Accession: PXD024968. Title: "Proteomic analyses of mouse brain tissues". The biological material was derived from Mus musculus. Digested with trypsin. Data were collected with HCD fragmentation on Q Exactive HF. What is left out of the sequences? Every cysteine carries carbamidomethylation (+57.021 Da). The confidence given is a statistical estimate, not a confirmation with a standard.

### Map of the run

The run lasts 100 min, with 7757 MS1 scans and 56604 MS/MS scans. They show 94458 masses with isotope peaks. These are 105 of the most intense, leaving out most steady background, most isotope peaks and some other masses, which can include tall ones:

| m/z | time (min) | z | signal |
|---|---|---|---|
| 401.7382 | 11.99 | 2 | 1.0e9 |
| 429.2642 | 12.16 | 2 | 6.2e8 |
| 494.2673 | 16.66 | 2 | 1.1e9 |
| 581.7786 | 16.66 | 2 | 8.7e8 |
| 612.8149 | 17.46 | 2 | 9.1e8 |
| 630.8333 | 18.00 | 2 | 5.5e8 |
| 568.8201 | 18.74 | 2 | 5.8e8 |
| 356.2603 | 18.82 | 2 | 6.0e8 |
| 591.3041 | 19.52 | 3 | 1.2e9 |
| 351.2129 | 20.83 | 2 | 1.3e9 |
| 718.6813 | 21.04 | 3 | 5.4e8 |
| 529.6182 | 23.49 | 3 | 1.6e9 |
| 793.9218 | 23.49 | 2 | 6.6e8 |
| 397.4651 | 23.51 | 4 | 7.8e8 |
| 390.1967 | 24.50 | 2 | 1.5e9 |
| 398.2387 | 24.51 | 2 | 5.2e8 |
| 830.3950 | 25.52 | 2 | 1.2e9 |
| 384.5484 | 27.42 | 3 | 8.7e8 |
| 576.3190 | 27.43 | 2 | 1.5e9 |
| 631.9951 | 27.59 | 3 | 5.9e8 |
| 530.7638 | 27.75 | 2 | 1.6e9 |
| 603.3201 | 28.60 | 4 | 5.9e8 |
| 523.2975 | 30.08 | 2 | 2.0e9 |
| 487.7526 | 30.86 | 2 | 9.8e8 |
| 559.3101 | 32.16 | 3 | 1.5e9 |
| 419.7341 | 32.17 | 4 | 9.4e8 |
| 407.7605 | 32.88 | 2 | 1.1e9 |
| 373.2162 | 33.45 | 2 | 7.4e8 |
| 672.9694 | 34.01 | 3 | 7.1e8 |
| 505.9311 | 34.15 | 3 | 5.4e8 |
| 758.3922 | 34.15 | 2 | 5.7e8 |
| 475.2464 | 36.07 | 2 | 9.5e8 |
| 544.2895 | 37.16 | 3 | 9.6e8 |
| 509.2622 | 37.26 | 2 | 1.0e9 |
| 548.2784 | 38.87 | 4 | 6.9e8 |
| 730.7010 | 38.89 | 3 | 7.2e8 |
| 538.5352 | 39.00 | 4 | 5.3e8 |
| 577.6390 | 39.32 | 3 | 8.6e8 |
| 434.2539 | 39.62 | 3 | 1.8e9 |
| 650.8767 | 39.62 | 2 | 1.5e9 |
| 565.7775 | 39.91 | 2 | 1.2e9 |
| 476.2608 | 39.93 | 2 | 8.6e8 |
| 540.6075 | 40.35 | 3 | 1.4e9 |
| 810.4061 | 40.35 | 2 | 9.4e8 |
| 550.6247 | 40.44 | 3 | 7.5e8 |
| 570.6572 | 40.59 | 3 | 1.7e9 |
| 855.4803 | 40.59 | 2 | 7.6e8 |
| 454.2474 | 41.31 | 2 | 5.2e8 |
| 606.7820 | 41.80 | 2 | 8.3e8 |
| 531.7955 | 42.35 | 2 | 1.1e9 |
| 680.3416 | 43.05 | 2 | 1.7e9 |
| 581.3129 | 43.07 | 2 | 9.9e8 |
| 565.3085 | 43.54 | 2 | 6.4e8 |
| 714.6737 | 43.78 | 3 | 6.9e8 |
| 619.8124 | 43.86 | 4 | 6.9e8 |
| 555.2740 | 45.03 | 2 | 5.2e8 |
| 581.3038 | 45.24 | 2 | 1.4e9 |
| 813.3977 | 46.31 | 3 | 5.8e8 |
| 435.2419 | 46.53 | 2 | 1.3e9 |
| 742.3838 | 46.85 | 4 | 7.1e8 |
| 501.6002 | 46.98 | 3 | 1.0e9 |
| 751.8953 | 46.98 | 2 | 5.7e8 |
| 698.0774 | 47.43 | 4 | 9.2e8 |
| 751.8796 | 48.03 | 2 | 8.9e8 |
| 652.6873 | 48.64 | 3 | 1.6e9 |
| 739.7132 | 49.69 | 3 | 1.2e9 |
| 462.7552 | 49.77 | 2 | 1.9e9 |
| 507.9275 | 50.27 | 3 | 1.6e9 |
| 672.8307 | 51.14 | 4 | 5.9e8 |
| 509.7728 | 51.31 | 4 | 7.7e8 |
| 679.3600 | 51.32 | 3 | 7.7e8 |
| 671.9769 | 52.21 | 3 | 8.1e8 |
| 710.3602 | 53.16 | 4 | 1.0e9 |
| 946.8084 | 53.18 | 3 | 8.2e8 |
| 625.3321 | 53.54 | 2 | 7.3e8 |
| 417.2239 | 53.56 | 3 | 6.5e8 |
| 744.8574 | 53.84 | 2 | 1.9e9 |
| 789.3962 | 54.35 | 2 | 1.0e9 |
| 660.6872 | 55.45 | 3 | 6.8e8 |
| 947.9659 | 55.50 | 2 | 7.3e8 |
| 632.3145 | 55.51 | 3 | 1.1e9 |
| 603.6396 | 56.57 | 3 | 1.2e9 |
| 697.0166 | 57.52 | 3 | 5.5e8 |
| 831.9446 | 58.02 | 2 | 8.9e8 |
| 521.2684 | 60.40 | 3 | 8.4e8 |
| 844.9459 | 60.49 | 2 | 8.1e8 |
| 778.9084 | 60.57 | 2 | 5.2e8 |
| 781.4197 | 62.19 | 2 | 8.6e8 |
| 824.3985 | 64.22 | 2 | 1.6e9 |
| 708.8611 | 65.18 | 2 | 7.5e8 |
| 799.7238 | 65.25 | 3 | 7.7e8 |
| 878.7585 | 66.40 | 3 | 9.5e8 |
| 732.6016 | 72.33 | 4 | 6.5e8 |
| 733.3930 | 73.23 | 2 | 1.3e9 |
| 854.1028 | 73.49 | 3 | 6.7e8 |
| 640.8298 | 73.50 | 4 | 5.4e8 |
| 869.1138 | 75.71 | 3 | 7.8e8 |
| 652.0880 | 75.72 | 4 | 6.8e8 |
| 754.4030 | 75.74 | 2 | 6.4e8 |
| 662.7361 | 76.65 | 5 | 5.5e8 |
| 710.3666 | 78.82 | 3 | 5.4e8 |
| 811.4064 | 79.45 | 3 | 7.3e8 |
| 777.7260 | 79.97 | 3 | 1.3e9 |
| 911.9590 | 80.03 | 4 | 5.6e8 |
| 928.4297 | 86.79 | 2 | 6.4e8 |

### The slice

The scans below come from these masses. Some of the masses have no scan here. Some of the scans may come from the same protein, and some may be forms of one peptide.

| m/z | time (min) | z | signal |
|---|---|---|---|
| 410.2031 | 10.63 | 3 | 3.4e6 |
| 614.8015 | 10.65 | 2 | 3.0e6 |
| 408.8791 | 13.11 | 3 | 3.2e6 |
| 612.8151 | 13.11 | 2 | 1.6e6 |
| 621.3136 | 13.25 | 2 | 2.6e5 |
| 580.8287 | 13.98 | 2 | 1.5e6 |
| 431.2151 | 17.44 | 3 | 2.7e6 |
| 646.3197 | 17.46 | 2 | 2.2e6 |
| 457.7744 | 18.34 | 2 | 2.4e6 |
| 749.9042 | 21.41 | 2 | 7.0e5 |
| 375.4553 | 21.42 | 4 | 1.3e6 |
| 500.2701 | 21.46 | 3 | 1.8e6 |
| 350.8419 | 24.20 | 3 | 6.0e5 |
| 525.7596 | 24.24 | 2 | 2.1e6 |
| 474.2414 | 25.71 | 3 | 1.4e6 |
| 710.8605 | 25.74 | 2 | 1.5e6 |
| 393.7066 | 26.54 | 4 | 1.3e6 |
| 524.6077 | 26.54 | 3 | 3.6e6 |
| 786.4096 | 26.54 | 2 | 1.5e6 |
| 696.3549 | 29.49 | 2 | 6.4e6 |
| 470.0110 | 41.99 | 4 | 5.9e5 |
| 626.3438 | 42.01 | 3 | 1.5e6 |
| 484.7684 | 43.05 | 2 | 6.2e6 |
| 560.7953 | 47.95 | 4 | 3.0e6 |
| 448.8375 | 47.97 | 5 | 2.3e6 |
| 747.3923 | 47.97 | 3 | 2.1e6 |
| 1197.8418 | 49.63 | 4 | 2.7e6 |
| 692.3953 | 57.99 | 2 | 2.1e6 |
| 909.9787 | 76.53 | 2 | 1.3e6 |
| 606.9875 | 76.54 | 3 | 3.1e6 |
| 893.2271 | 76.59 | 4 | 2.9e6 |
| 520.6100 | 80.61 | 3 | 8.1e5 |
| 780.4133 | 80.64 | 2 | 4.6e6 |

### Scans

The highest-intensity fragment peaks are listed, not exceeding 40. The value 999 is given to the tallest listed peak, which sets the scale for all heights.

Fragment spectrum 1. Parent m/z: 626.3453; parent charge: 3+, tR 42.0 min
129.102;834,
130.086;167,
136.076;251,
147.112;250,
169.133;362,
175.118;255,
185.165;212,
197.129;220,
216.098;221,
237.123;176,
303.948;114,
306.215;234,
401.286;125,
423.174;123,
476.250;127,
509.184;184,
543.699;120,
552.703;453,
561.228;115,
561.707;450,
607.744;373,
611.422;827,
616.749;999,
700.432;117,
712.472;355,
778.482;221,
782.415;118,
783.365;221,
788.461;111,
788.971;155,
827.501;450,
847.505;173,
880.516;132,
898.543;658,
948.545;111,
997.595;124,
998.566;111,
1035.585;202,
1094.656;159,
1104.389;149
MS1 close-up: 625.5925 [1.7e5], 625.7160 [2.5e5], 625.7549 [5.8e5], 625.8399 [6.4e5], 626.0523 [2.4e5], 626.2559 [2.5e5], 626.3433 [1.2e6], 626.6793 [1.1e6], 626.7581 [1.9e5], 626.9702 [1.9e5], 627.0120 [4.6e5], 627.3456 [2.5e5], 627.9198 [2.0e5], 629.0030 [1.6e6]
Likeliest peptide: M[Oxidation]KDKYTPVADTPILIR 0.99
Fragment assignments:
129.102;834 unassigned,
130.086;167 unassigned,
136.076;251 immonium Y,
147.112;250 unassigned,
169.133;362 unassigned,
175.118;255 y1,
185.165;212 unassigned,
197.129;220 unassigned,
216.098;221 unassigned,
237.123;176 unassigned,
303.948;114 unassigned,
306.215;234 y5++,
401.286;125 y3,
423.174;123 unassigned,
476.250;127 unassigned,
509.184;184 unassigned,
543.699;120 unassigned,
552.703;453 unassigned,
561.228;115 unassigned,
561.707;450 unassigned,
607.744;373 unassigned,
611.422;827 y5,
616.749;999 unassigned,
700.432;117 unassigned,
712.472;355 y6,
778.482;221 unassigned,
782.415;118 unassigned,
783.365;221 b6,
788.461;111 unassigned,
788.971;155 unassigned,
827.501;450 y7,
847.505;173 unassigned,
880.516;132 y8-H2O,
898.543;658 y8,
948.545;111 unassigned,
997.595;124 y9,
998.566;111 unassigned,
1035.585;202 unassigned,
1094.656;159 y10,
1104.389;149 unassigned

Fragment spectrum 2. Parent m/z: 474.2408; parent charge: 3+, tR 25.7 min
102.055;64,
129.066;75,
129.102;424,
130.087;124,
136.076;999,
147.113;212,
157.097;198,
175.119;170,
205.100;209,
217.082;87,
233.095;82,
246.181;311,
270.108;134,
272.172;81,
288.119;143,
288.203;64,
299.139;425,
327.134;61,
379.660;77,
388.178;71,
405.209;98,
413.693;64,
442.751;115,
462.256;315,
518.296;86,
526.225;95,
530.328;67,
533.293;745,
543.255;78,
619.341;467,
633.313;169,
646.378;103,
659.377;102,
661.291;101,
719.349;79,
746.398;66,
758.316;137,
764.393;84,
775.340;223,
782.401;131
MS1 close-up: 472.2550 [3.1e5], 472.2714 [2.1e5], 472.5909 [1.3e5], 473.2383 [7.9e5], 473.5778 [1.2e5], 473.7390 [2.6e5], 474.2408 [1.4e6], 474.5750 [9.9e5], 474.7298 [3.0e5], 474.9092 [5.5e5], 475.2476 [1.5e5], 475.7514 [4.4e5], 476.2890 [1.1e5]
Likeliest peptide: TMKDANNLASEVK 0.99
Fragment assignments:
102.055;64 immonium E,
129.066;75 unassigned,
129.102;424 y1-H2O,
130.087;124 y1-NH3,
136.076;999 unassigned,
147.113;212 y1,
157.097;198 unassigned,
175.119;170 unassigned,
205.100;209 a2,
217.082;87 unassigned,
233.095;82 b2,
246.181;311 y2,
270.108;134 int ASE-H2O,
272.172;81 unassigned,
288.119;143 int ASE,
288.203;64 unassigned,
299.139;425 unassigned,
327.134;61 unassigned,
379.660;77 b7-NH3++,
388.178;71 b7++,
405.209;98 unassigned,
413.693;64 unassigned,
442.751;115 unassigned,
462.256;315 y4,
518.296;86 unassigned,
526.225;95 unassigned,
530.328;67 unassigned,
533.293;745 y5,
543.255;78 unassigned,
619.341;467 unassigned,
633.313;169 unassigned,
646.378;103 y6,
659.377;102 unassigned,
661.291;101 unassigned,
719.349;79 unassigned,
746.398;66 unassigned,
758.316;137 b7-NH3,
764.393;84 unassigned,
775.340;223 b7,
782.401;131 unassigned
Another precursor seems to contribute: YYTLNGSK (2+, m/z 473.24): b2 (327.134), y4 (405.209), y5 (518.296), y6 (619.341), y7 (782.401)

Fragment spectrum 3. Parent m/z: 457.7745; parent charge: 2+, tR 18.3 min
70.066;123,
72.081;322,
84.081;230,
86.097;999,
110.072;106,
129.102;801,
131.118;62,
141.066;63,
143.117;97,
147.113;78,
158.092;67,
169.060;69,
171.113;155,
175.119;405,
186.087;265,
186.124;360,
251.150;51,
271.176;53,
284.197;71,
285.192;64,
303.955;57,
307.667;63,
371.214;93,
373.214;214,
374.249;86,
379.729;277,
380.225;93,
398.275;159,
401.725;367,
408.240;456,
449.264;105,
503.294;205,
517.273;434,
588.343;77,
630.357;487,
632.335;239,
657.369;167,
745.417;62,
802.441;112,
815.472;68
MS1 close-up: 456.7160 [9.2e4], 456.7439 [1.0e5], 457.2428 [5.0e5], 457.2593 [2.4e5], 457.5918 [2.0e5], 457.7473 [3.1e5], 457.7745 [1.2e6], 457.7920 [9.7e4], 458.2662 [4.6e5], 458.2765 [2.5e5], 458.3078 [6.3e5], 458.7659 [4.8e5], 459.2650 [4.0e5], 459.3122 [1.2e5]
Likeliest peptide: VGKLNIDR 0.99
Fragment assignments:
70.066;123 unassigned,
72.081;322 immonium V,
84.081;230 immonium K-NH3,
86.097;999 immonium L/I,
110.072;106 unassigned,
129.102;801 a2,
131.118;62 unassigned,
141.066;63 unassigned,
143.117;97 unassigned,
147.113;78 unassigned,
158.092;67 y1-NH3,
169.060;69 unassigned,
171.113;155 unassigned,
175.119;405 y1,
186.087;265 unassigned,
186.124;360 int GK,
251.150;51 unassigned,
271.176;53 unassigned,
284.197;71 unassigned,
285.192;64 b3,
303.955;57 unassigned,
307.667;63 unassigned,
371.214;93 y6-NH3++,
373.214;214 unassigned,
374.249;86 unassigned,
379.729;277 y6++,
380.225;93 unassigned,
398.275;159 b4,
401.725;367 unassigned,
408.240;456 y7++,
449.264;105 precursor-NH3++,
503.294;205 unassigned,
517.273;434 y4,
588.343;77 unassigned,
630.357;487 y5,
632.335;239 unassigned,
657.369;167 unassigned,
745.417;62 unassigned,
802.441;112 unassigned,
815.472;68 y7

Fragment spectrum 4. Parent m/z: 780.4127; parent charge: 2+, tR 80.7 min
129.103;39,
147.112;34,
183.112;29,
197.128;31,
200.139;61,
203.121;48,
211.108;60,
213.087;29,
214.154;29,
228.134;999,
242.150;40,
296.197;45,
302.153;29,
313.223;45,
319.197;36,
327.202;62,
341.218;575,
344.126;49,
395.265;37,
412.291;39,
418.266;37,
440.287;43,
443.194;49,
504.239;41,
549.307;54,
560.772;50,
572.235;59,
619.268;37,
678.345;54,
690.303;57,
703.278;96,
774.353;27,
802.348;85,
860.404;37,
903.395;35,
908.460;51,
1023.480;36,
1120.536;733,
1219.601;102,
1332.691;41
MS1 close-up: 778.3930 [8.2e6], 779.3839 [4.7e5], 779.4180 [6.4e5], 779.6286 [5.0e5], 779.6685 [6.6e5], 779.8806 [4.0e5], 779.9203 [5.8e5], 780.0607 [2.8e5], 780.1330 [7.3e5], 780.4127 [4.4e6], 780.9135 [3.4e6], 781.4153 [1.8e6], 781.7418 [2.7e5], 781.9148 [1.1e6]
Likeliest peptide: INIVPDMVEMVTAK 0.99
Fragment assignments:
129.103;39 y1-H2O,
147.112;34 y1,
183.112;29 unassigned,
197.128;31 int VP,
200.139;61 a2,
203.121;48 unassigned,
211.108;60 b2-NH3,
213.087;29 int PD,
214.154;29 unassigned,
228.134;999 b2,
242.150;40 unassigned,
296.197;45 unassigned,
302.153;29 unassigned,
313.223;45 a3,
319.197;36 y3,
327.202;62 int NIV,
341.218;575 b3,
344.126;49 int PDM,
395.265;37 unassigned,
412.291;39 a4,
418.266;37 y4,
440.287;43 b4,
443.194;49 int VPDM,
504.239;41 unassigned,
549.307;54 y5,
560.772;50 y10++,
572.235;59 int PDMVE,
619.268;37 unassigned,
678.345;54 y6,
690.303;57 unassigned,
703.278;96 int PDMVEM,
774.353;27 unassigned,
802.348;85 unassigned,
860.404;37 unassigned,
903.395;35 unassigned,
908.460;51 y8,
1023.480;36 y9,
1120.536;733 y10,
1219.601;102 y11,
1332.691;41 y12

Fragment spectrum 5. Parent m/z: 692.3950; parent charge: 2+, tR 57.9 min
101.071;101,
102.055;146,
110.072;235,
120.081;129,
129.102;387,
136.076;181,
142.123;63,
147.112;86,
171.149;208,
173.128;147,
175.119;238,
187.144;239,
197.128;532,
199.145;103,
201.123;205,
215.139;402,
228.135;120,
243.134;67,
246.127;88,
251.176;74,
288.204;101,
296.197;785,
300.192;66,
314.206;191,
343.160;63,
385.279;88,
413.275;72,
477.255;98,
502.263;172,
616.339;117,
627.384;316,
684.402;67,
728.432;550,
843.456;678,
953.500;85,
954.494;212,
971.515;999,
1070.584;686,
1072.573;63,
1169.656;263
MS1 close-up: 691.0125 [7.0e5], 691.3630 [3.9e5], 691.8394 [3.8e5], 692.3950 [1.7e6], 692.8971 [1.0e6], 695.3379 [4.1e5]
Likeliest peptide: ITVVQDTPEILR 0.99
Fragment assignments:
101.071;101 immonium Q,
102.055;146 immonium E,
110.072;235 unassigned,
120.081;129 unassigned,
129.102;387 unassigned,
136.076;181 unassigned,
142.123;63 unassigned,
147.112;86 unassigned,
171.149;208 int VV-CO,
173.128;147 int TV-CO,
175.119;238 y1,
187.144;239 a2,
197.128;532 b2-H2O,
199.145;103 int VV,
201.123;205 int TV,
215.139;402 b2,
228.135;120 int VQ,
243.134;67 int EI,
246.127;88 unassigned,
251.176;74 unassigned,
288.204;101 y2,
296.197;785 b3-H2O,
300.192;66 int TVV,
314.206;191 b3,
343.160;63 int VQD,
385.279;88 a4,
413.275;72 b4,
477.255;98 y8-H2O++,
502.263;172 unassigned,
616.339;117 unassigned,
627.384;316 y5,
684.402;67 unassigned,
728.432;550 y6,
843.456;678 y7,
953.500;85 y8-H2O,
954.494;212 y8-NH3,
971.515;999 y8,
1070.584;686 y9,
1072.573;63 unassigned,
1169.656;263 y10

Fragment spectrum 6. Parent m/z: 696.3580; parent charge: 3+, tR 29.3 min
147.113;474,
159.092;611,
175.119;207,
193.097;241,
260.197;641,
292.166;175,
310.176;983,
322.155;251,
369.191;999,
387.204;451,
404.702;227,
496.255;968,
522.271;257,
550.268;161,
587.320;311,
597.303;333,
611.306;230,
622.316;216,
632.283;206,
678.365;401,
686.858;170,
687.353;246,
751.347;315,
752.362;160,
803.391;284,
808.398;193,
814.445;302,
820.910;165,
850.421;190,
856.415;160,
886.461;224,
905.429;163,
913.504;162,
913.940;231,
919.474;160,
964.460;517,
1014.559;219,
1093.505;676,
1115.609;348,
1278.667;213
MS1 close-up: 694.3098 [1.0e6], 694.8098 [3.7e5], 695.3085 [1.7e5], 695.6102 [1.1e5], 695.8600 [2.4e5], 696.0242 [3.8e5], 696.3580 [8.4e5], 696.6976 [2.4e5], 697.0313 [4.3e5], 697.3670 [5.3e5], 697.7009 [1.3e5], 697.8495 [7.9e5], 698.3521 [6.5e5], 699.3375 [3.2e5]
Likeliest peptide: DAKENLHYTTVADRPDIK via the M+1 peak 0.99
Fragment assignments:
147.113;474 y1,
159.092;611 unassigned,
175.119;207 unassigned,
193.097;241 unassigned,
260.197;641 y2,
292.166;175 unassigned,
310.176;983 unassigned,
322.155;251 unassigned,
369.191;999 int DRP,
387.204;451 unassigned,
404.702;227 b7++,
496.255;968 unassigned,
522.271;257 unassigned,
550.268;161 unassigned,
587.320;311 unassigned,
597.303;333 unassigned,
611.306;230 unassigned,
622.316;216 unassigned,
632.283;206 unassigned,
678.365;401 unassigned,
686.858;170 unassigned,
687.353;246 unassigned,
751.347;315 unassigned,
752.362;160 unassigned,
803.391;284 unassigned,
808.398;193 b7,
814.445;302 y7,
820.910;165 unassigned,
850.421;190 unassigned,
856.415;160 b15++,
886.461;224 y15++,
905.429;163 b16-NH3++,
913.504;162 y8,
913.940;231 b16++,
919.474;160 unassigned,
964.460;517 unassigned,
1014.559;219 y9,
1093.505;676 unassigned,
1115.609;348 y10,
1278.667;213 y11

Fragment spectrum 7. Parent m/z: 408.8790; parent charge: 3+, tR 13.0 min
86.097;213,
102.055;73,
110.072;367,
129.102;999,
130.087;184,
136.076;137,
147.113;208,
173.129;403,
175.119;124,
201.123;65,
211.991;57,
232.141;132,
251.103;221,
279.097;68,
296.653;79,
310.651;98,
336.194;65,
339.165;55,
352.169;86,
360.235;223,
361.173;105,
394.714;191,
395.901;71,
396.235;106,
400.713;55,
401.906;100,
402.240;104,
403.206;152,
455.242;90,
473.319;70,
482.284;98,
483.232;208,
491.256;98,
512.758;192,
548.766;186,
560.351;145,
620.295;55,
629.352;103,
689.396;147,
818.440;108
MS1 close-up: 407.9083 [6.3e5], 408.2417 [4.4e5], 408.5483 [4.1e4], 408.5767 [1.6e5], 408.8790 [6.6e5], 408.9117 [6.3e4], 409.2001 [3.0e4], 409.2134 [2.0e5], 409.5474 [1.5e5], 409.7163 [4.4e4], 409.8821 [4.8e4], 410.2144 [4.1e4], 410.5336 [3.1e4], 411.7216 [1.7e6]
Likeliest peptide: KDYEESIKGR 0.99
Fragment assignments:
86.097;213 immonium L/I,
102.055;73 immonium E,
110.072;367 unassigned,
129.102;999 unassigned,
130.087;184 unassigned,
136.076;137 immonium Y,
147.113;208 unassigned,
173.129;403 unassigned,
175.119;124 y1,
201.123;65 unassigned,
211.991;57 unassigned,
232.141;132 y2,
251.103;221 unassigned,
279.097;68 unassigned,
296.653;79 unassigned,
310.651;98 unassigned,
336.194;65 y6-H2O++,
339.165;55 unassigned,
352.169;86 unassigned,
360.235;223 y3,
361.173;105 unassigned,
394.714;191 unassigned,
395.901;71 unassigned,
396.235;106 unassigned,
400.713;55 y7-H2O++,
401.906;100 unassigned,
402.240;104 unassigned,
403.206;152 precursor-NH3+++,
455.242;90 unassigned,
473.319;70 y4,
482.284;98 unassigned,
483.232;208 unassigned,
491.256;98 y8++,
512.758;192 unassigned,
548.766;186 y9++,
560.351;145 y5,
620.295;55 unassigned,
629.352;103 unassigned,
689.396;147 y6,
818.440;108 y7

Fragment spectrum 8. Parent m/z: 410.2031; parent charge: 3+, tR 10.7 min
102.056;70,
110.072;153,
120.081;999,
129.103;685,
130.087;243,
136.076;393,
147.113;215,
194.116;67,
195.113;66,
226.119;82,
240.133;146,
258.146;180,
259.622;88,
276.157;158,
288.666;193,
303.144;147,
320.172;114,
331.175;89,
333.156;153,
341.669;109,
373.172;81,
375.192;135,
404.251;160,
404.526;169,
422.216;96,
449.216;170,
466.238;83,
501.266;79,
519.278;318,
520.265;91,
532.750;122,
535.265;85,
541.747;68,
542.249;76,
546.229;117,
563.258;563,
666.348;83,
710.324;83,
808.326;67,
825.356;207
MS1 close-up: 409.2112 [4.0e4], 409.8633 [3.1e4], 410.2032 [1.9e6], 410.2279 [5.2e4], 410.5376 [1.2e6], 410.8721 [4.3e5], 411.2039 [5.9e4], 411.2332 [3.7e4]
Likeliest peptide: YRENFDKEK 0.99
Fragment assignments:
102.056;70 immonium E,
110.072;153 unassigned,
120.081;999 immonium F,
129.103;685 y1-H2O,
130.087;243 y1-NH3,
136.076;393 immonium Y,
147.113;215 y1,
194.116;67 y3-NH3++,
195.113;66 unassigned,
226.119;82 unassigned,
240.133;146 unassigned,
258.146;180 y2-H2O,
259.622;88 unassigned,
276.157;158 y2,
288.666;193 unassigned,
303.144;147 b2-NH3,
320.172;114 b2,
331.175;89 unassigned,
333.156;153 unassigned,
341.669;109 unassigned,
373.172;81 int DKE,
375.192;135 unassigned,
404.251;160 y3,
404.526;169 precursor-NH3+++,
422.216;96 unassigned,
449.216;170 b3,
466.238;83 unassigned,
501.266;79 y4-H2O,
519.278;318 y4,
520.265;91 unassigned,
532.750;122 b8-H2O++,
535.265;85 a4,
541.747;68 b8++,
542.249;76 b8++ 13C,
546.229;117 b4-NH3,
563.258;563 b4,
666.348;83 y5,
710.324;83 b5,
808.326;67 b6-NH3,
825.356;207 b6

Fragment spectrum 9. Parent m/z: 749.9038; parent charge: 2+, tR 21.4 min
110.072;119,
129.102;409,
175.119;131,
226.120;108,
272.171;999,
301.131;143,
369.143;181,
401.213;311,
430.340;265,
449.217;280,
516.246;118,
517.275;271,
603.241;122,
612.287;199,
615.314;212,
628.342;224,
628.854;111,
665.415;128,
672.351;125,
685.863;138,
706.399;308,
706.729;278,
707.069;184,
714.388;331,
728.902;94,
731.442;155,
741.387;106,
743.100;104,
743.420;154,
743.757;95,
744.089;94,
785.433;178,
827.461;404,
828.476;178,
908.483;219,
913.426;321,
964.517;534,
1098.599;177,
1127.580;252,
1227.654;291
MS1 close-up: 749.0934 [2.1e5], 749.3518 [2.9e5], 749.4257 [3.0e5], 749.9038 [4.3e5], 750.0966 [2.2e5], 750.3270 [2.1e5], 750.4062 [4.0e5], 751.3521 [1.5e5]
Likeliest peptide: KDKYHLVVDEPR 0.99
Fragment assignments:
110.072;119 immonium H,
129.102;409 unassigned,
175.119;131 y1,
226.120;108 b2-H2O,
272.171;999 y2,
301.131;143 int YH,
369.143;181 unassigned,
401.213;311 y3,
430.340;265 unassigned,
449.217;280 unassigned,
516.246;118 y4,
517.275;271 b4-H2O,
603.241;122 unassigned,
612.287;199 unassigned,
615.314;212 y5,
628.342;224 y10++,
628.854;111 unassigned,
665.415;128 unassigned,
672.351;125 b5,
685.863;138 y11++,
706.399;308 unassigned,
706.729;278 unassigned,
707.069;184 unassigned,
714.388;331 y6,
728.902;94 unassigned,
731.442;155 unassigned,
741.387;106 precursor-NH3++,
743.100;104 unassigned,
743.420;154 unassigned,
743.757;95 unassigned,
744.089;94 unassigned,
785.433;178 b6,
827.461;404 y7,
828.476;178 unassigned,
908.483;219 unassigned,
913.426;321 unassigned,
964.517;534 y8,
1098.599;177 b9,
1127.580;252 y9,
1227.654;291 b10

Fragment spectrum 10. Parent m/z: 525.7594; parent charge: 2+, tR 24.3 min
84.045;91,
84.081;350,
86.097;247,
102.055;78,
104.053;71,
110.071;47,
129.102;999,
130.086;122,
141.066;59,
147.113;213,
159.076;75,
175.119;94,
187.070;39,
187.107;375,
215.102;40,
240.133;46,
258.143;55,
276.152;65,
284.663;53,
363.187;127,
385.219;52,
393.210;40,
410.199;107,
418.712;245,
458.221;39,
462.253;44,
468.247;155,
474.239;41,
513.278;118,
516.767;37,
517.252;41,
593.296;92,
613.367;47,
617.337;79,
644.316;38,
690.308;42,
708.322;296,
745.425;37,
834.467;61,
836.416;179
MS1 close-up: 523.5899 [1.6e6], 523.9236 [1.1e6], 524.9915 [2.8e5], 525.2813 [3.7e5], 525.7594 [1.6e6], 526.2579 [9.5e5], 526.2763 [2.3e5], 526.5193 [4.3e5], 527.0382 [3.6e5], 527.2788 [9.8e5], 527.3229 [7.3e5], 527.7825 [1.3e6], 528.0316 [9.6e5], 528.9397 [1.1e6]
Likeliest peptide: DVKDMVSEK 0.99
Fragment assignments:
84.045;91 immonium E-H2O,
84.081;350 immonium K-NH3,
86.097;247 unassigned,
102.055;78 immonium E,
104.053;71 immonium M,
110.071;47 unassigned,
129.102;999 y1-H2O,
130.086;122 y1-NH3,
141.066;59 unassigned,
147.113;213 y1,
159.076;75 unassigned,
175.119;94 unassigned,
187.070;39 unassigned,
187.107;375 a2,
215.102;40 b2,
240.133;46 unassigned,
258.143;55 y2-H2O,
276.152;65 y2,
284.663;53 unassigned,
363.187;127 y3,
385.219;52 unassigned,
393.210;40 unassigned,
410.199;107 y7-NH3++,
418.712;245 y7++,
458.221;39 b4,
462.253;44 y4,
468.247;155 y8++,
474.239;41 int VKDM,
513.278;118 unassigned,
516.767;37 unassigned,
517.252;41 precursor-NH3++,
593.296;92 y5,
613.367;47 unassigned,
617.337;79 unassigned,
644.316;38 unassigned,
690.308;42 y6-H2O,
708.322;296 y6,
745.425;37 unassigned,
834.467;61 unassigned,
836.416;179 y7

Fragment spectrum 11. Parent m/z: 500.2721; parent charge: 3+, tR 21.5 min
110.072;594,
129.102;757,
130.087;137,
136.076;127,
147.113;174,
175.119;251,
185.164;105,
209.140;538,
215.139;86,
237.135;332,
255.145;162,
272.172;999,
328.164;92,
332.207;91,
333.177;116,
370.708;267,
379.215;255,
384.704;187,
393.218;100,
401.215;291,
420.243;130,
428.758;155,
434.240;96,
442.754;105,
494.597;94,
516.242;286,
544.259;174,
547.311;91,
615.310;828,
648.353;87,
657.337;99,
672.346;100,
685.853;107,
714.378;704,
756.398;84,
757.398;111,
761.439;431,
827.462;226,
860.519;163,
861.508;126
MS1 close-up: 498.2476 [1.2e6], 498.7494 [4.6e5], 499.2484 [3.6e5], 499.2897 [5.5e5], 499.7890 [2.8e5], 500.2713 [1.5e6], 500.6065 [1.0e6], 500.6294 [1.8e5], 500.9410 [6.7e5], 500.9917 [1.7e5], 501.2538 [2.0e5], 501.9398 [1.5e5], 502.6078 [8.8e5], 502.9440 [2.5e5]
The same neutral mass as scan 9, in a different charge state and at about the same time. Shared peaks include that scan's y1, y2, y3, y4, y5, y6, y7 and y11++.
Likeliest peptide: KDKYHLVVDEPR 0.99
Fragment assignments:
110.072;594 immonium H,
129.102;757 unassigned,
130.087;137 unassigned,
136.076;127 immonium Y,
147.113;174 unassigned,
175.119;251 y1,
185.164;105 unassigned,
209.140;538 unassigned,
215.139;86 unassigned,
237.135;332 unassigned,
255.145;162 y2-NH3,
272.172;999 y2,
328.164;92 b5-NH3++,
332.207;91 unassigned,
333.177;116 unassigned,
370.708;267 unassigned,
379.215;255 unassigned,
384.704;187 b6-NH3++,
393.218;100 b6++,
401.215;291 y3,
420.243;130 unassigned,
428.758;155 unassigned,
434.240;96 b7-NH3++,
442.754;105 b7++,
494.597;94 precursor-NH3+++,
516.242;286 y4,
544.259;174 unassigned,
547.311;91 unassigned,
615.310;828 y5,
648.353;87 unassigned,
657.337;99 unassigned,
672.346;100 b5,
685.853;107 y11++,
714.378;704 y6,
756.398;84 unassigned,
757.398;111 unassigned,
761.439;431 unassigned,
827.462;226 y7,
860.519;163 unassigned,
861.508;126 unassigned

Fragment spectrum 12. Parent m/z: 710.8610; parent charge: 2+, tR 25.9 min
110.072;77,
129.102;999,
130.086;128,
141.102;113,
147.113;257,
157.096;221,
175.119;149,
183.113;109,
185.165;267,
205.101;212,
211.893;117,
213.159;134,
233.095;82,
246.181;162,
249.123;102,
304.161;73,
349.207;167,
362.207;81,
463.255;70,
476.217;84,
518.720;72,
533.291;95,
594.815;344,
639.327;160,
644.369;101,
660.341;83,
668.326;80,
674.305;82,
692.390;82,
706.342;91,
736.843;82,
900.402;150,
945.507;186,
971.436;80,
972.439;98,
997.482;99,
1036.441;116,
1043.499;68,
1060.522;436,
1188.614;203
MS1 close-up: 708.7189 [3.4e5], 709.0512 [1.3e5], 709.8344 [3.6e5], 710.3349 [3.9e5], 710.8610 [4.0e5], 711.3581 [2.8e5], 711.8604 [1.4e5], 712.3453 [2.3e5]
The same neutral mass as scan 2, at another charge and at about the same time. The peaks in common include scan 2's b2, y1, y2 and y5.
Likeliest peptide: TMKDANNLASEVK 0.99
Fragment assignments:
110.072;77 unassigned,
129.102;999 y1-H2O,
130.086;128 y1-NH3,
141.102;113 unassigned,
147.113;257 y1,
157.096;221 unassigned,
175.119;149 unassigned,
183.113;109 unassigned,
185.165;267 unassigned,
205.101;212 a2,
211.893;117 unassigned,
213.159;134 unassigned,
233.095;82 b2,
246.181;162 y2,
249.123;102 unassigned,
304.161;73 unassigned,
349.207;167 unassigned,
362.207;81 unassigned,
463.255;70 unassigned,
476.217;84 b4,
518.720;72 unassigned,
533.291;95 y5,
594.815;344 y11++,
639.327;160 unassigned,
644.369;101 unassigned,
660.341;83 y12++,
668.326;80 unassigned,
674.305;82 unassigned,
692.390;82 unassigned,
706.342;91 unassigned,
736.843;82 unassigned,
900.402;150 unassigned,
945.507;186 y9,
971.436;80 unassigned,
972.439;98 unassigned,
997.482;99 unassigned,
1036.441;116 unassigned,
1043.499;68 y10-NH3,
1060.522;436 y10,
1188.614;203 y11

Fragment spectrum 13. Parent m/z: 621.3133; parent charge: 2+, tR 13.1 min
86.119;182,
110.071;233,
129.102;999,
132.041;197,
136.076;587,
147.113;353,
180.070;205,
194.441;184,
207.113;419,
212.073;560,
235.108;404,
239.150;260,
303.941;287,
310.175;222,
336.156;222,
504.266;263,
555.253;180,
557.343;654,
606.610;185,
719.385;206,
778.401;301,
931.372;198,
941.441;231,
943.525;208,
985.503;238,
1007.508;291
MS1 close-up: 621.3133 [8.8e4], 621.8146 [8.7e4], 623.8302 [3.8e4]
Likeliest peptide: YATQLM[Oxidation]NEKK 0.90
Fragment assignments:
86.119;182 unassigned,
110.071;233 unassigned,
129.102;999 y1-H2O,
132.041;197 unassigned,
136.076;587 immonium Y,
147.113;353 y1,
180.070;205 unassigned,
194.441;184 unassigned,
207.113;419 a2,
212.073;560 unassigned,
235.108;404 b2,
239.150;260 unassigned,
303.941;287 unassigned,
310.175;222 unassigned,
336.156;222 b3,
504.266;263 y8++,
555.253;180 unassigned,
557.343;654 unassigned,
606.610;185 unassigned,
719.385;206 unassigned,
778.401;301 y6,
931.372;198 unassigned,
941.441;231 unassigned,
943.525;208 y8-CH4SO,
985.503;238 unassigned,
1007.508;291 y8

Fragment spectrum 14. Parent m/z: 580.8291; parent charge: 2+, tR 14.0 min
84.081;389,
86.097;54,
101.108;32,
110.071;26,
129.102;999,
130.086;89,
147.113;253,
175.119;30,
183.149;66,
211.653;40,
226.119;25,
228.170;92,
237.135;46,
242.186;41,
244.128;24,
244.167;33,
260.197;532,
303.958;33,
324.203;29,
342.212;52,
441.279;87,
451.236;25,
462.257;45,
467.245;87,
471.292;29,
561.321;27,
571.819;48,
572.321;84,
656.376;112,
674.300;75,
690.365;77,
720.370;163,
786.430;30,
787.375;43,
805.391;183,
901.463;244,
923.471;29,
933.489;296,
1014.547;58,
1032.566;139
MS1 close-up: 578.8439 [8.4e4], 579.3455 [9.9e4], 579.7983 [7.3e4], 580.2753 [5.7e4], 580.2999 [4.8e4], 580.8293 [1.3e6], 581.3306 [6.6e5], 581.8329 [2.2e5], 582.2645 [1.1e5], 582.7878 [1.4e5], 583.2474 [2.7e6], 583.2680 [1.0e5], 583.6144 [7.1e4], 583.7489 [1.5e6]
Likeliest peptide: KVKDEVSDLK 0.99
Fragment assignments:
84.081;389 immonium K-NH3,
86.097;54 immonium L/I,
101.108;32 a1,
110.071;26 unassigned,
129.102;999 y1-H2O,
130.086;89 y1-NH3,
147.113;253 y1,
175.119;30 unassigned,
183.149;66 unassigned,
211.653;40 unassigned,
226.119;25 unassigned,
228.170;92 b2,
237.135;46 unassigned,
242.186;41 y2-H2O,
244.128;24 int KD,
244.167;33 unassigned,
260.197;532 y2,
303.958;33 unassigned,
324.203;29 unassigned,
342.212;52 unassigned,
441.279;87 unassigned,
451.236;25 b8++,
462.257;45 y4,
467.245;87 y8++,
471.292;29 b4,
561.321;27 y5,
571.819;48 precursor-H2O++,
572.321;84 precursor-NH3++,
656.376;112 unassigned,
674.300;75 unassigned,
690.365;77 y6,
720.370;163 unassigned,
786.430;30 b7,
787.375;43 y7-H2O,
805.391;183 y7,
901.463;244 b8,
923.471;29 unassigned,
933.489;296 y8,
1014.547;58 b9,
1032.566;139 y9

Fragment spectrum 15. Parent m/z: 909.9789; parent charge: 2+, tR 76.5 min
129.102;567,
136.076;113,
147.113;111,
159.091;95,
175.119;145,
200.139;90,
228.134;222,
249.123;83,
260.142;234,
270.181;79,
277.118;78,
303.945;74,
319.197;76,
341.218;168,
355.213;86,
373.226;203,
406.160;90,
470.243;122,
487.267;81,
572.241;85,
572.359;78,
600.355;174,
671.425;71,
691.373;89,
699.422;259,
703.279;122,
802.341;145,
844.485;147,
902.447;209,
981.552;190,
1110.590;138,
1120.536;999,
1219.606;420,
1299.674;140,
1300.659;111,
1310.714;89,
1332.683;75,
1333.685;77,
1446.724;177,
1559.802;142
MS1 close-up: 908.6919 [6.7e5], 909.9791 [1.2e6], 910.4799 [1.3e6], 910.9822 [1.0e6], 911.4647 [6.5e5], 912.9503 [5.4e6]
Relative to scan 4, this peptide measures about 259.13 Da heavier. Shared peaks include that scan's y1, y3, y10, y11 and y12. Shifted by that mass: that scan's b2 to 487.267 (b4 here), b3 to 600.355 (b5 here), b4 to 699.422 (b6 here).
Likeliest peptide: MKINIVPDMVEMVTAK 0.90
Fragment assignments:
129.102;567 y1-H2O,
136.076;113 unassigned,
147.113;111 y1,
159.091;95 unassigned,
175.119;145 unassigned,
200.139;90 y2-H2O,
228.134;222 int IN,
249.123;83 unassigned,
260.142;234 b2,
270.181;79 unassigned,
277.118;78 unassigned,
303.945;74 unassigned,
319.197;76 y3,
341.218;168 int INI,
355.213;86 b3-H2O,
373.226;203 b3,
406.160;90 unassigned,
470.243;122 b4-NH3,
487.267;81 b4,
572.241;85 int PDMVE,
572.359;78 a5,
600.355;174 b5,
671.425;71 a6,
691.373;89 unassigned,
699.422;259 b6,
703.279;122 int PDMVEM,
802.341;145 unassigned,
844.485;147 unassigned,
902.447;209 unassigned,
981.552;190 unassigned,
1110.590;138 unassigned,
1120.536;999 y10,
1219.606;420 y11,
1299.674;140 unassigned,
1300.659;111 unassigned,
1310.714;89 unassigned,
1332.683;75 y12,
1333.685;77 y12 13C,
1446.724;177 y13,
1559.802;142 y14

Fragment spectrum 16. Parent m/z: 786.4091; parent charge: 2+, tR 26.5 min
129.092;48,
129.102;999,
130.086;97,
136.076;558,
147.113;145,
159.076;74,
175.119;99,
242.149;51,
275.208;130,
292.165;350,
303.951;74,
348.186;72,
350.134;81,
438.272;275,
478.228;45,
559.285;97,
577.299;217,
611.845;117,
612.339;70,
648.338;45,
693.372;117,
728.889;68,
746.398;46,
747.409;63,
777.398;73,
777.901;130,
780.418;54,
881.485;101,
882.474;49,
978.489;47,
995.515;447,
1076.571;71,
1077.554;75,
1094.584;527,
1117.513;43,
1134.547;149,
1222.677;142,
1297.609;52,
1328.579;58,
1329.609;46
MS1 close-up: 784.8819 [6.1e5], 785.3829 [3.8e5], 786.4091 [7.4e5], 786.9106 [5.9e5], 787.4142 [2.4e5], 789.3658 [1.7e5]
Likeliest peptide: DAYKVNTNLDYKK 0.99
Fragment assignments:
129.092;48 unassigned,
129.102;999 y1-H2O,
130.086;97 y1-NH3,
136.076;558 immonium Y,
147.113;145 y1,
159.076;74 a2,
175.119;99 unassigned,
242.149;51 unassigned,
275.208;130 y2,
292.165;350 int YK,
303.951;74 unassigned,
348.186;72 unassigned,
350.134;81 b3,
438.272;275 y3,
478.228;45 b4,
559.285;97 b5-H2O,
577.299;217 b5,
611.845;117 y10++,
612.339;70 unassigned,
648.338;45 unassigned,
693.372;117 y11++,
728.889;68 y12++,
746.398;46 unassigned,
747.409;63 unassigned,
777.398;73 precursor-H2O++,
777.901;130 precursor-NH3++,
780.418;54 y6,
881.485;101 y7,
882.474;49 unassigned,
978.489;47 y8-NH3,
995.515;447 y8,
1076.571;71 y9-H2O,
1077.554;75 y9-NH3,
1094.584;527 y9,
1117.513;43 b10-NH3,
1134.547;149 b10,
1222.677;142 y10,
1297.609;52 b11,
1328.579;58 unassigned,
1329.609;46 unassigned

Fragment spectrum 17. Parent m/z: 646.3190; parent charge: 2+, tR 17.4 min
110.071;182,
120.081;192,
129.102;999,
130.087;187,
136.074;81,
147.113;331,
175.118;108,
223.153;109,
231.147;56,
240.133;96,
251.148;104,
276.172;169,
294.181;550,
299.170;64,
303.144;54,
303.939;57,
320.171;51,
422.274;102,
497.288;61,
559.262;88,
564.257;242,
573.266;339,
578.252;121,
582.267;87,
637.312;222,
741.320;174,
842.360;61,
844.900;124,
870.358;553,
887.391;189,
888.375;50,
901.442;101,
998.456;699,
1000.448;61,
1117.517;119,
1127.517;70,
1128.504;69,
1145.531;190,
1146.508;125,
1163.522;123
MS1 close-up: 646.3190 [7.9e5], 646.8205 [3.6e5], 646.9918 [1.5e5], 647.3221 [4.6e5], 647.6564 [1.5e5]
Likeliest peptide: YREEYEKFK 0.99
Fragment assignments:
110.071;182 unassigned,
120.081;192 immonium F,
129.102;999 y1-H2O,
130.087;187 y1-NH3,
136.074;81 immonium Y,
147.113;331 y1,
175.118;108 unassigned,
223.153;109 unassigned,
231.147;56 unassigned,
240.133;96 unassigned,
251.148;104 unassigned,
276.172;169 y2-H2O,
294.181;550 y2,
299.170;64 unassigned,
303.144;54 b2-NH3,
303.939;57 unassigned,
320.171;51 b2,
422.274;102 y3,
497.288;61 unassigned,
559.262;88 unassigned,
564.257;242 b8-H2O++,
573.266;339 b8++,
578.252;121 b4,
582.267;87 unassigned,
637.312;222 precursor-H2O++,
741.320;174 b5,
842.360;61 unassigned,
844.900;124 unassigned,
870.358;553 b6,
887.391;189 unassigned,
888.375;50 unassigned,
901.442;101 unassigned,
998.456;699 b7,
1000.448;61 unassigned,
1117.517;119 unassigned,
1127.517;70 b8-H2O,
1128.504;69 b8-NH3,
1145.531;190 b8,
1146.508;125 unassigned,
1163.522;123 unassigned

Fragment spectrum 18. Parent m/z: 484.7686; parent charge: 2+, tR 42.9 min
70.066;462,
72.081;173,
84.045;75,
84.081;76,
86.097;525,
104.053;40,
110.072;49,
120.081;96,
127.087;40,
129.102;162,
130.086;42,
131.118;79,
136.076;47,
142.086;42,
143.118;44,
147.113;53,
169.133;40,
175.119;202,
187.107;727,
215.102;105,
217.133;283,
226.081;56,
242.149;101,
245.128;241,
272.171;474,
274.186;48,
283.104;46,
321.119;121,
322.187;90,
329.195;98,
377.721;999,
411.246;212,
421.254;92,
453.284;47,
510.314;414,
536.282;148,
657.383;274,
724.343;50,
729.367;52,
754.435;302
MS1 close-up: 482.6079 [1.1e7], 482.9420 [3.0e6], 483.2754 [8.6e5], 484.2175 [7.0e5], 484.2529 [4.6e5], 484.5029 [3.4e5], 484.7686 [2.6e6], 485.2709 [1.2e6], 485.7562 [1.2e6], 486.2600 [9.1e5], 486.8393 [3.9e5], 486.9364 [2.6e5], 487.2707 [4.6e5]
Likeliest peptide: DVPFVHVR 0.99
Fragment assignments:
70.066;462 immonium P,
72.081;173 immonium V,
84.045;75 unassigned,
84.081;76 unassigned,
86.097;525 unassigned,
104.053;40 unassigned,
110.072;49 immonium H,
120.081;96 immonium F,
127.087;40 unassigned,
129.102;162 unassigned,
130.086;42 unassigned,
131.118;79 unassigned,
136.076;47 unassigned,
142.086;42 unassigned,
143.118;44 unassigned,
147.113;53 unassigned,
169.133;40 unassigned,
175.119;202 y1,
187.107;727 a2,
215.102;105 b2,
217.133;283 int PF-CO,
226.081;56 unassigned,
242.149;101 unassigned,
245.128;241 int PF,
272.171;474 unassigned,
274.186;48 y2,
283.104;46 unassigned,
321.119;121 unassigned,
322.187;90 unassigned,
329.195;98 y5++,
377.721;999 y6++,
411.246;212 y3,
421.254;92 unassigned,
453.284;47 unassigned,
510.314;414 y4,
536.282;148 unassigned,
657.383;274 y5,
724.343;50 unassigned,
729.367;52 unassigned,
754.435;302 y6

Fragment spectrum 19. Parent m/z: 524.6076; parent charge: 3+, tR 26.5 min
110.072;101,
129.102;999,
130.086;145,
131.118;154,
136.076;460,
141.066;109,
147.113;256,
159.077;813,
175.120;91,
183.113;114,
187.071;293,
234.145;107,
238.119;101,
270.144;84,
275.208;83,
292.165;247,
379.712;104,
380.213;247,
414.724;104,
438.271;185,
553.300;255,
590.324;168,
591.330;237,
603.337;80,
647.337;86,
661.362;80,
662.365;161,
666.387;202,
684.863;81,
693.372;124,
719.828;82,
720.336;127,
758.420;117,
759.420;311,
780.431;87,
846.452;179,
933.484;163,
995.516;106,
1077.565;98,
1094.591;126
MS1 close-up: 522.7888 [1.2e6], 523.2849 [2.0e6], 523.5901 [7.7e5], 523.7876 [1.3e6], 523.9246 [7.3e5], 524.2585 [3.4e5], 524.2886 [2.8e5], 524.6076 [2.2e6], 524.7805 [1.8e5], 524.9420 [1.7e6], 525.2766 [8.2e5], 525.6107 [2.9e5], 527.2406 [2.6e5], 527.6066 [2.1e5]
Same neutral mass as scan 16, in a different charge state and at about the same time. Recurring here: scan 16's y1, y2, y3, y6, y8, y9 and y11++.
Likeliest peptide: DAYKVNTNLDYKK 0.99
Fragment assignments:
110.072;101 unassigned,
129.102;999 y1-H2O,
130.086;145 y1-NH3,
131.118;154 unassigned,
136.076;460 immonium Y,
141.066;109 unassigned,
147.113;256 y1,
159.077;813 a2,
175.120;91 unassigned,
183.113;114 unassigned,
187.071;293 b2,
234.145;107 unassigned,
238.119;101 unassigned,
270.144;84 unassigned,
275.208;83 y2,
292.165;247 int YK,
379.712;104 unassigned,
380.213;247 unassigned,
414.724;104 unassigned,
438.271;185 y3,
553.300;255 y4,
590.324;168 unassigned,
591.330;237 unassigned,
603.337;80 y10-NH3++,
647.337;86 unassigned,
661.362;80 unassigned,
662.365;161 unassigned,
666.387;202 y5,
684.863;81 y11-NH3++,
693.372;124 y11++,
719.828;82 unassigned,
720.336;127 unassigned,
758.420;117 unassigned,
759.420;311 unassigned,
780.431;87 y6,
846.452;179 unassigned,
933.484;163 unassigned,
995.516;106 y8,
1077.565;98 y9-NH3,
1094.591;126 y9

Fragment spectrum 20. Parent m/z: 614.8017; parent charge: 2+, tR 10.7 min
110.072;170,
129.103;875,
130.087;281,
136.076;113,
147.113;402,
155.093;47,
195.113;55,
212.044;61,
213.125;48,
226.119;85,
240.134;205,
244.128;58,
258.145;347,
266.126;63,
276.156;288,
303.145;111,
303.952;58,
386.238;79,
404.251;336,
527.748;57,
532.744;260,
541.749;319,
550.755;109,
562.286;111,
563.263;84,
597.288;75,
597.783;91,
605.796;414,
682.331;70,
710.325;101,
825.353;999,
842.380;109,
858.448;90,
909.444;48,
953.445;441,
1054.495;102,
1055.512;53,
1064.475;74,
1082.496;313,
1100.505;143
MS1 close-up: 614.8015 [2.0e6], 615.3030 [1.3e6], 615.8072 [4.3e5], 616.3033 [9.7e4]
The same neutral mass as scan 8, at another charge and at about the same time. Shared peaks include that scan's b4, b5, b6, b8++, y1, y2 and y3.
Likeliest peptide: YRENFDKEK 0.99
Fragment assignments:
110.072;170 unassigned,
129.103;875 y1-H2O,
130.087;281 y1-NH3,
136.076;113 immonium Y,
147.113;402 y1,
155.093;47 unassigned,
195.113;55 unassigned,
212.044;61 unassigned,
213.125;48 unassigned,
226.119;85 unassigned,
240.134;205 unassigned,
244.128;58 int DK,
258.145;347 y2-H2O,
266.126;63 unassigned,
276.156;288 y2,
303.145;111 b2-NH3,
303.952;58 unassigned,
386.238;79 y3-H2O,
404.251;336 y3,
527.748;57 unassigned,
532.744;260 b8-H2O++,
541.749;319 b8++,
550.755;109 unassigned,
562.286;111 unassigned,
563.263;84 b4,
597.288;75 unassigned,
597.783;91 unassigned,
605.796;414 precursor-H2O++,
682.331;70 a5,
710.325;101 b5,
825.353;999 b6,
842.380;109 unassigned,
858.448;90 unassigned,
909.444;48 unassigned,
953.445;441 b7,
1054.495;102 a8,
1055.512;53 unassigned,
1064.475;74 b8-H2O,
1082.496;313 b8,
1100.505;143 unassigned

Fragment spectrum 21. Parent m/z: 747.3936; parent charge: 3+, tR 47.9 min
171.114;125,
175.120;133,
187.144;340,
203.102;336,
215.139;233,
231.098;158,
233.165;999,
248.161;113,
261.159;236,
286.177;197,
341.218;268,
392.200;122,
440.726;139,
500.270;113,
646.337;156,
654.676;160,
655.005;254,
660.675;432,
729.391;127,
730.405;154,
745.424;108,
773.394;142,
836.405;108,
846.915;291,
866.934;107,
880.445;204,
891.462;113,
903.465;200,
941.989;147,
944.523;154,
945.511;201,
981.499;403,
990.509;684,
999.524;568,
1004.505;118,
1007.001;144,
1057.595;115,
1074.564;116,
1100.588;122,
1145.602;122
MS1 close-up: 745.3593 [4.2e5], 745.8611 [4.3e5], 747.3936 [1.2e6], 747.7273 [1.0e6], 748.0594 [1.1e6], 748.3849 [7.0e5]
Likeliest peptide: FLPTGYRLPVDTPHFNHTK 0.90
Fragment assignments:
171.114;125 unassigned,
175.120;133 unassigned,
187.144;340 unassigned,
203.102;336 unassigned,
215.139;233 unassigned,
231.098;158 unassigned,
233.165;999 a2,
248.161;113 y2,
261.159;236 b2,
286.177;197 unassigned,
341.218;268 unassigned,
392.200;122 y6++,
440.726;139 y7++,
500.270;113 unassigned,
646.337;156 y5,
654.676;160 unassigned,
655.005;254 unassigned,
660.675;432 y17+++,
729.391;127 b13++,
730.405;154 unassigned,
745.424;108 unassigned,
773.394;142 unassigned,
836.405;108 unassigned,
846.915;291 unassigned,
866.934;107 unassigned,
880.445;204 y7,
891.462;113 y15++,
903.465;200 unassigned,
941.989;147 y16++,
944.523;154 unassigned,
945.511;201 unassigned,
981.499;403 y8,
990.509;684 y17++,
999.524;568 unassigned,
1004.505;118 unassigned,
1007.001;144 unassigned,
1057.595;115 unassigned,
1074.564;116 unassigned,
1100.588;122 unassigned,
1145.602;122 unassigned

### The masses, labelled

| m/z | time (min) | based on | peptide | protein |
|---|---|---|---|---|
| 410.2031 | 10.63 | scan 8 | YRENFDKEK | Neb |
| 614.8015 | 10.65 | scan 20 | YRENFDKEK | Neb |
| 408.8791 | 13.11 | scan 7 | KDYEESIKGR | Neb |
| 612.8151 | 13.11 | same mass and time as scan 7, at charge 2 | KDYEESIKGR | Neb |
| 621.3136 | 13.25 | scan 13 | YATQLM[Oxidation]NEKK | Neb |
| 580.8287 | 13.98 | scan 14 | KVKDEVSDLK | Neb |
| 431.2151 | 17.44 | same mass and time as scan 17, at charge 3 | YREEYEKFK | Neb |
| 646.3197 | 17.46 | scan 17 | YREEYEKFK | Neb |
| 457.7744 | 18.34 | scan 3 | VGKLNIDR | Neb |
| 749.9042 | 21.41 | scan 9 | KDKYHLVVDEPR | Neb |
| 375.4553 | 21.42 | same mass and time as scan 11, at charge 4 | KDKYHLVVDEPR | Neb |
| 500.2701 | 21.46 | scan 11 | KDKYHLVVDEPR | Neb |
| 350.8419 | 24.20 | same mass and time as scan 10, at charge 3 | DVKDMVSEK | Neb |
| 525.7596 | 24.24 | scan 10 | DVKDMVSEK | Neb |
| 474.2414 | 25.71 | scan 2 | TMKDANNLASEVK | Neb |
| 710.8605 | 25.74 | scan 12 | TMKDANNLASEVK | Neb |
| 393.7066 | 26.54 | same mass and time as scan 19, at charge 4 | DAYKVNTNLDYKK | Neb |
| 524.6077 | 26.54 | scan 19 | DAYKVNTNLDYKK | Neb |
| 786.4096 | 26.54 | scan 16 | DAYKVNTNLDYKK | Neb |
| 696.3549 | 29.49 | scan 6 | DAKENLHYTTVADRPDIK via the M+1 peak | Neb |
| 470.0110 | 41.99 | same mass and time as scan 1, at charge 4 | M[Oxidation]KDKYTPVADTPILIR | Neb |
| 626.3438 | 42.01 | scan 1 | M[Oxidation]KDKYTPVADTPILIR | Neb |
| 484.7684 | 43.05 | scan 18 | DVPFVHVR | Neb |
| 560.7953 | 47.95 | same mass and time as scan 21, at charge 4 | FLPTGYRLPVDTPHFNHTK | Neb |
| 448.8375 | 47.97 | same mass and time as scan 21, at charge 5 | FLPTGYRLPVDTPHFNHTK | Neb |
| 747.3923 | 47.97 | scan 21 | FLPTGYRLPVDTPHFNHTK | Neb |
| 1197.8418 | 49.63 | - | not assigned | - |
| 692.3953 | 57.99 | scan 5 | ITVVQDTPEILR | Neb |
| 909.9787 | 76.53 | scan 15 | MKINIVPDMVEMVTAK | Neb |
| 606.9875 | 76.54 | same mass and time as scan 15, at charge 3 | MKINIVPDMVEMVTAK | Neb |
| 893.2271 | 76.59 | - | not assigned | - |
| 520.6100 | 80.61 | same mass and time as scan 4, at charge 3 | INIVPDMVEMVTAK | Neb |
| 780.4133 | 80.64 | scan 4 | INIVPDMVEMVTAK | Neb |

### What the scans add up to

- Scans 1, 2, 3, 4, 5, 6, 7, 8, 9, 10, 11, 12, 13, 14, 15, 16, 17, 18, 19, 20 and 21: 17 peptides of Nebulin (Neb, A0A571BF58). These scans cover residues 5464-5472, 5493-5500, 5511-5526, 5680-5698, 5727-5734, 5945-5953, 5962-5977, 6120-6129, 6138-6149, 6261-6270, 6296-6308, 6488-6505, 6554-6562, 6578-6590, 6698-6707 and 6889-6900 of its 7523 residues.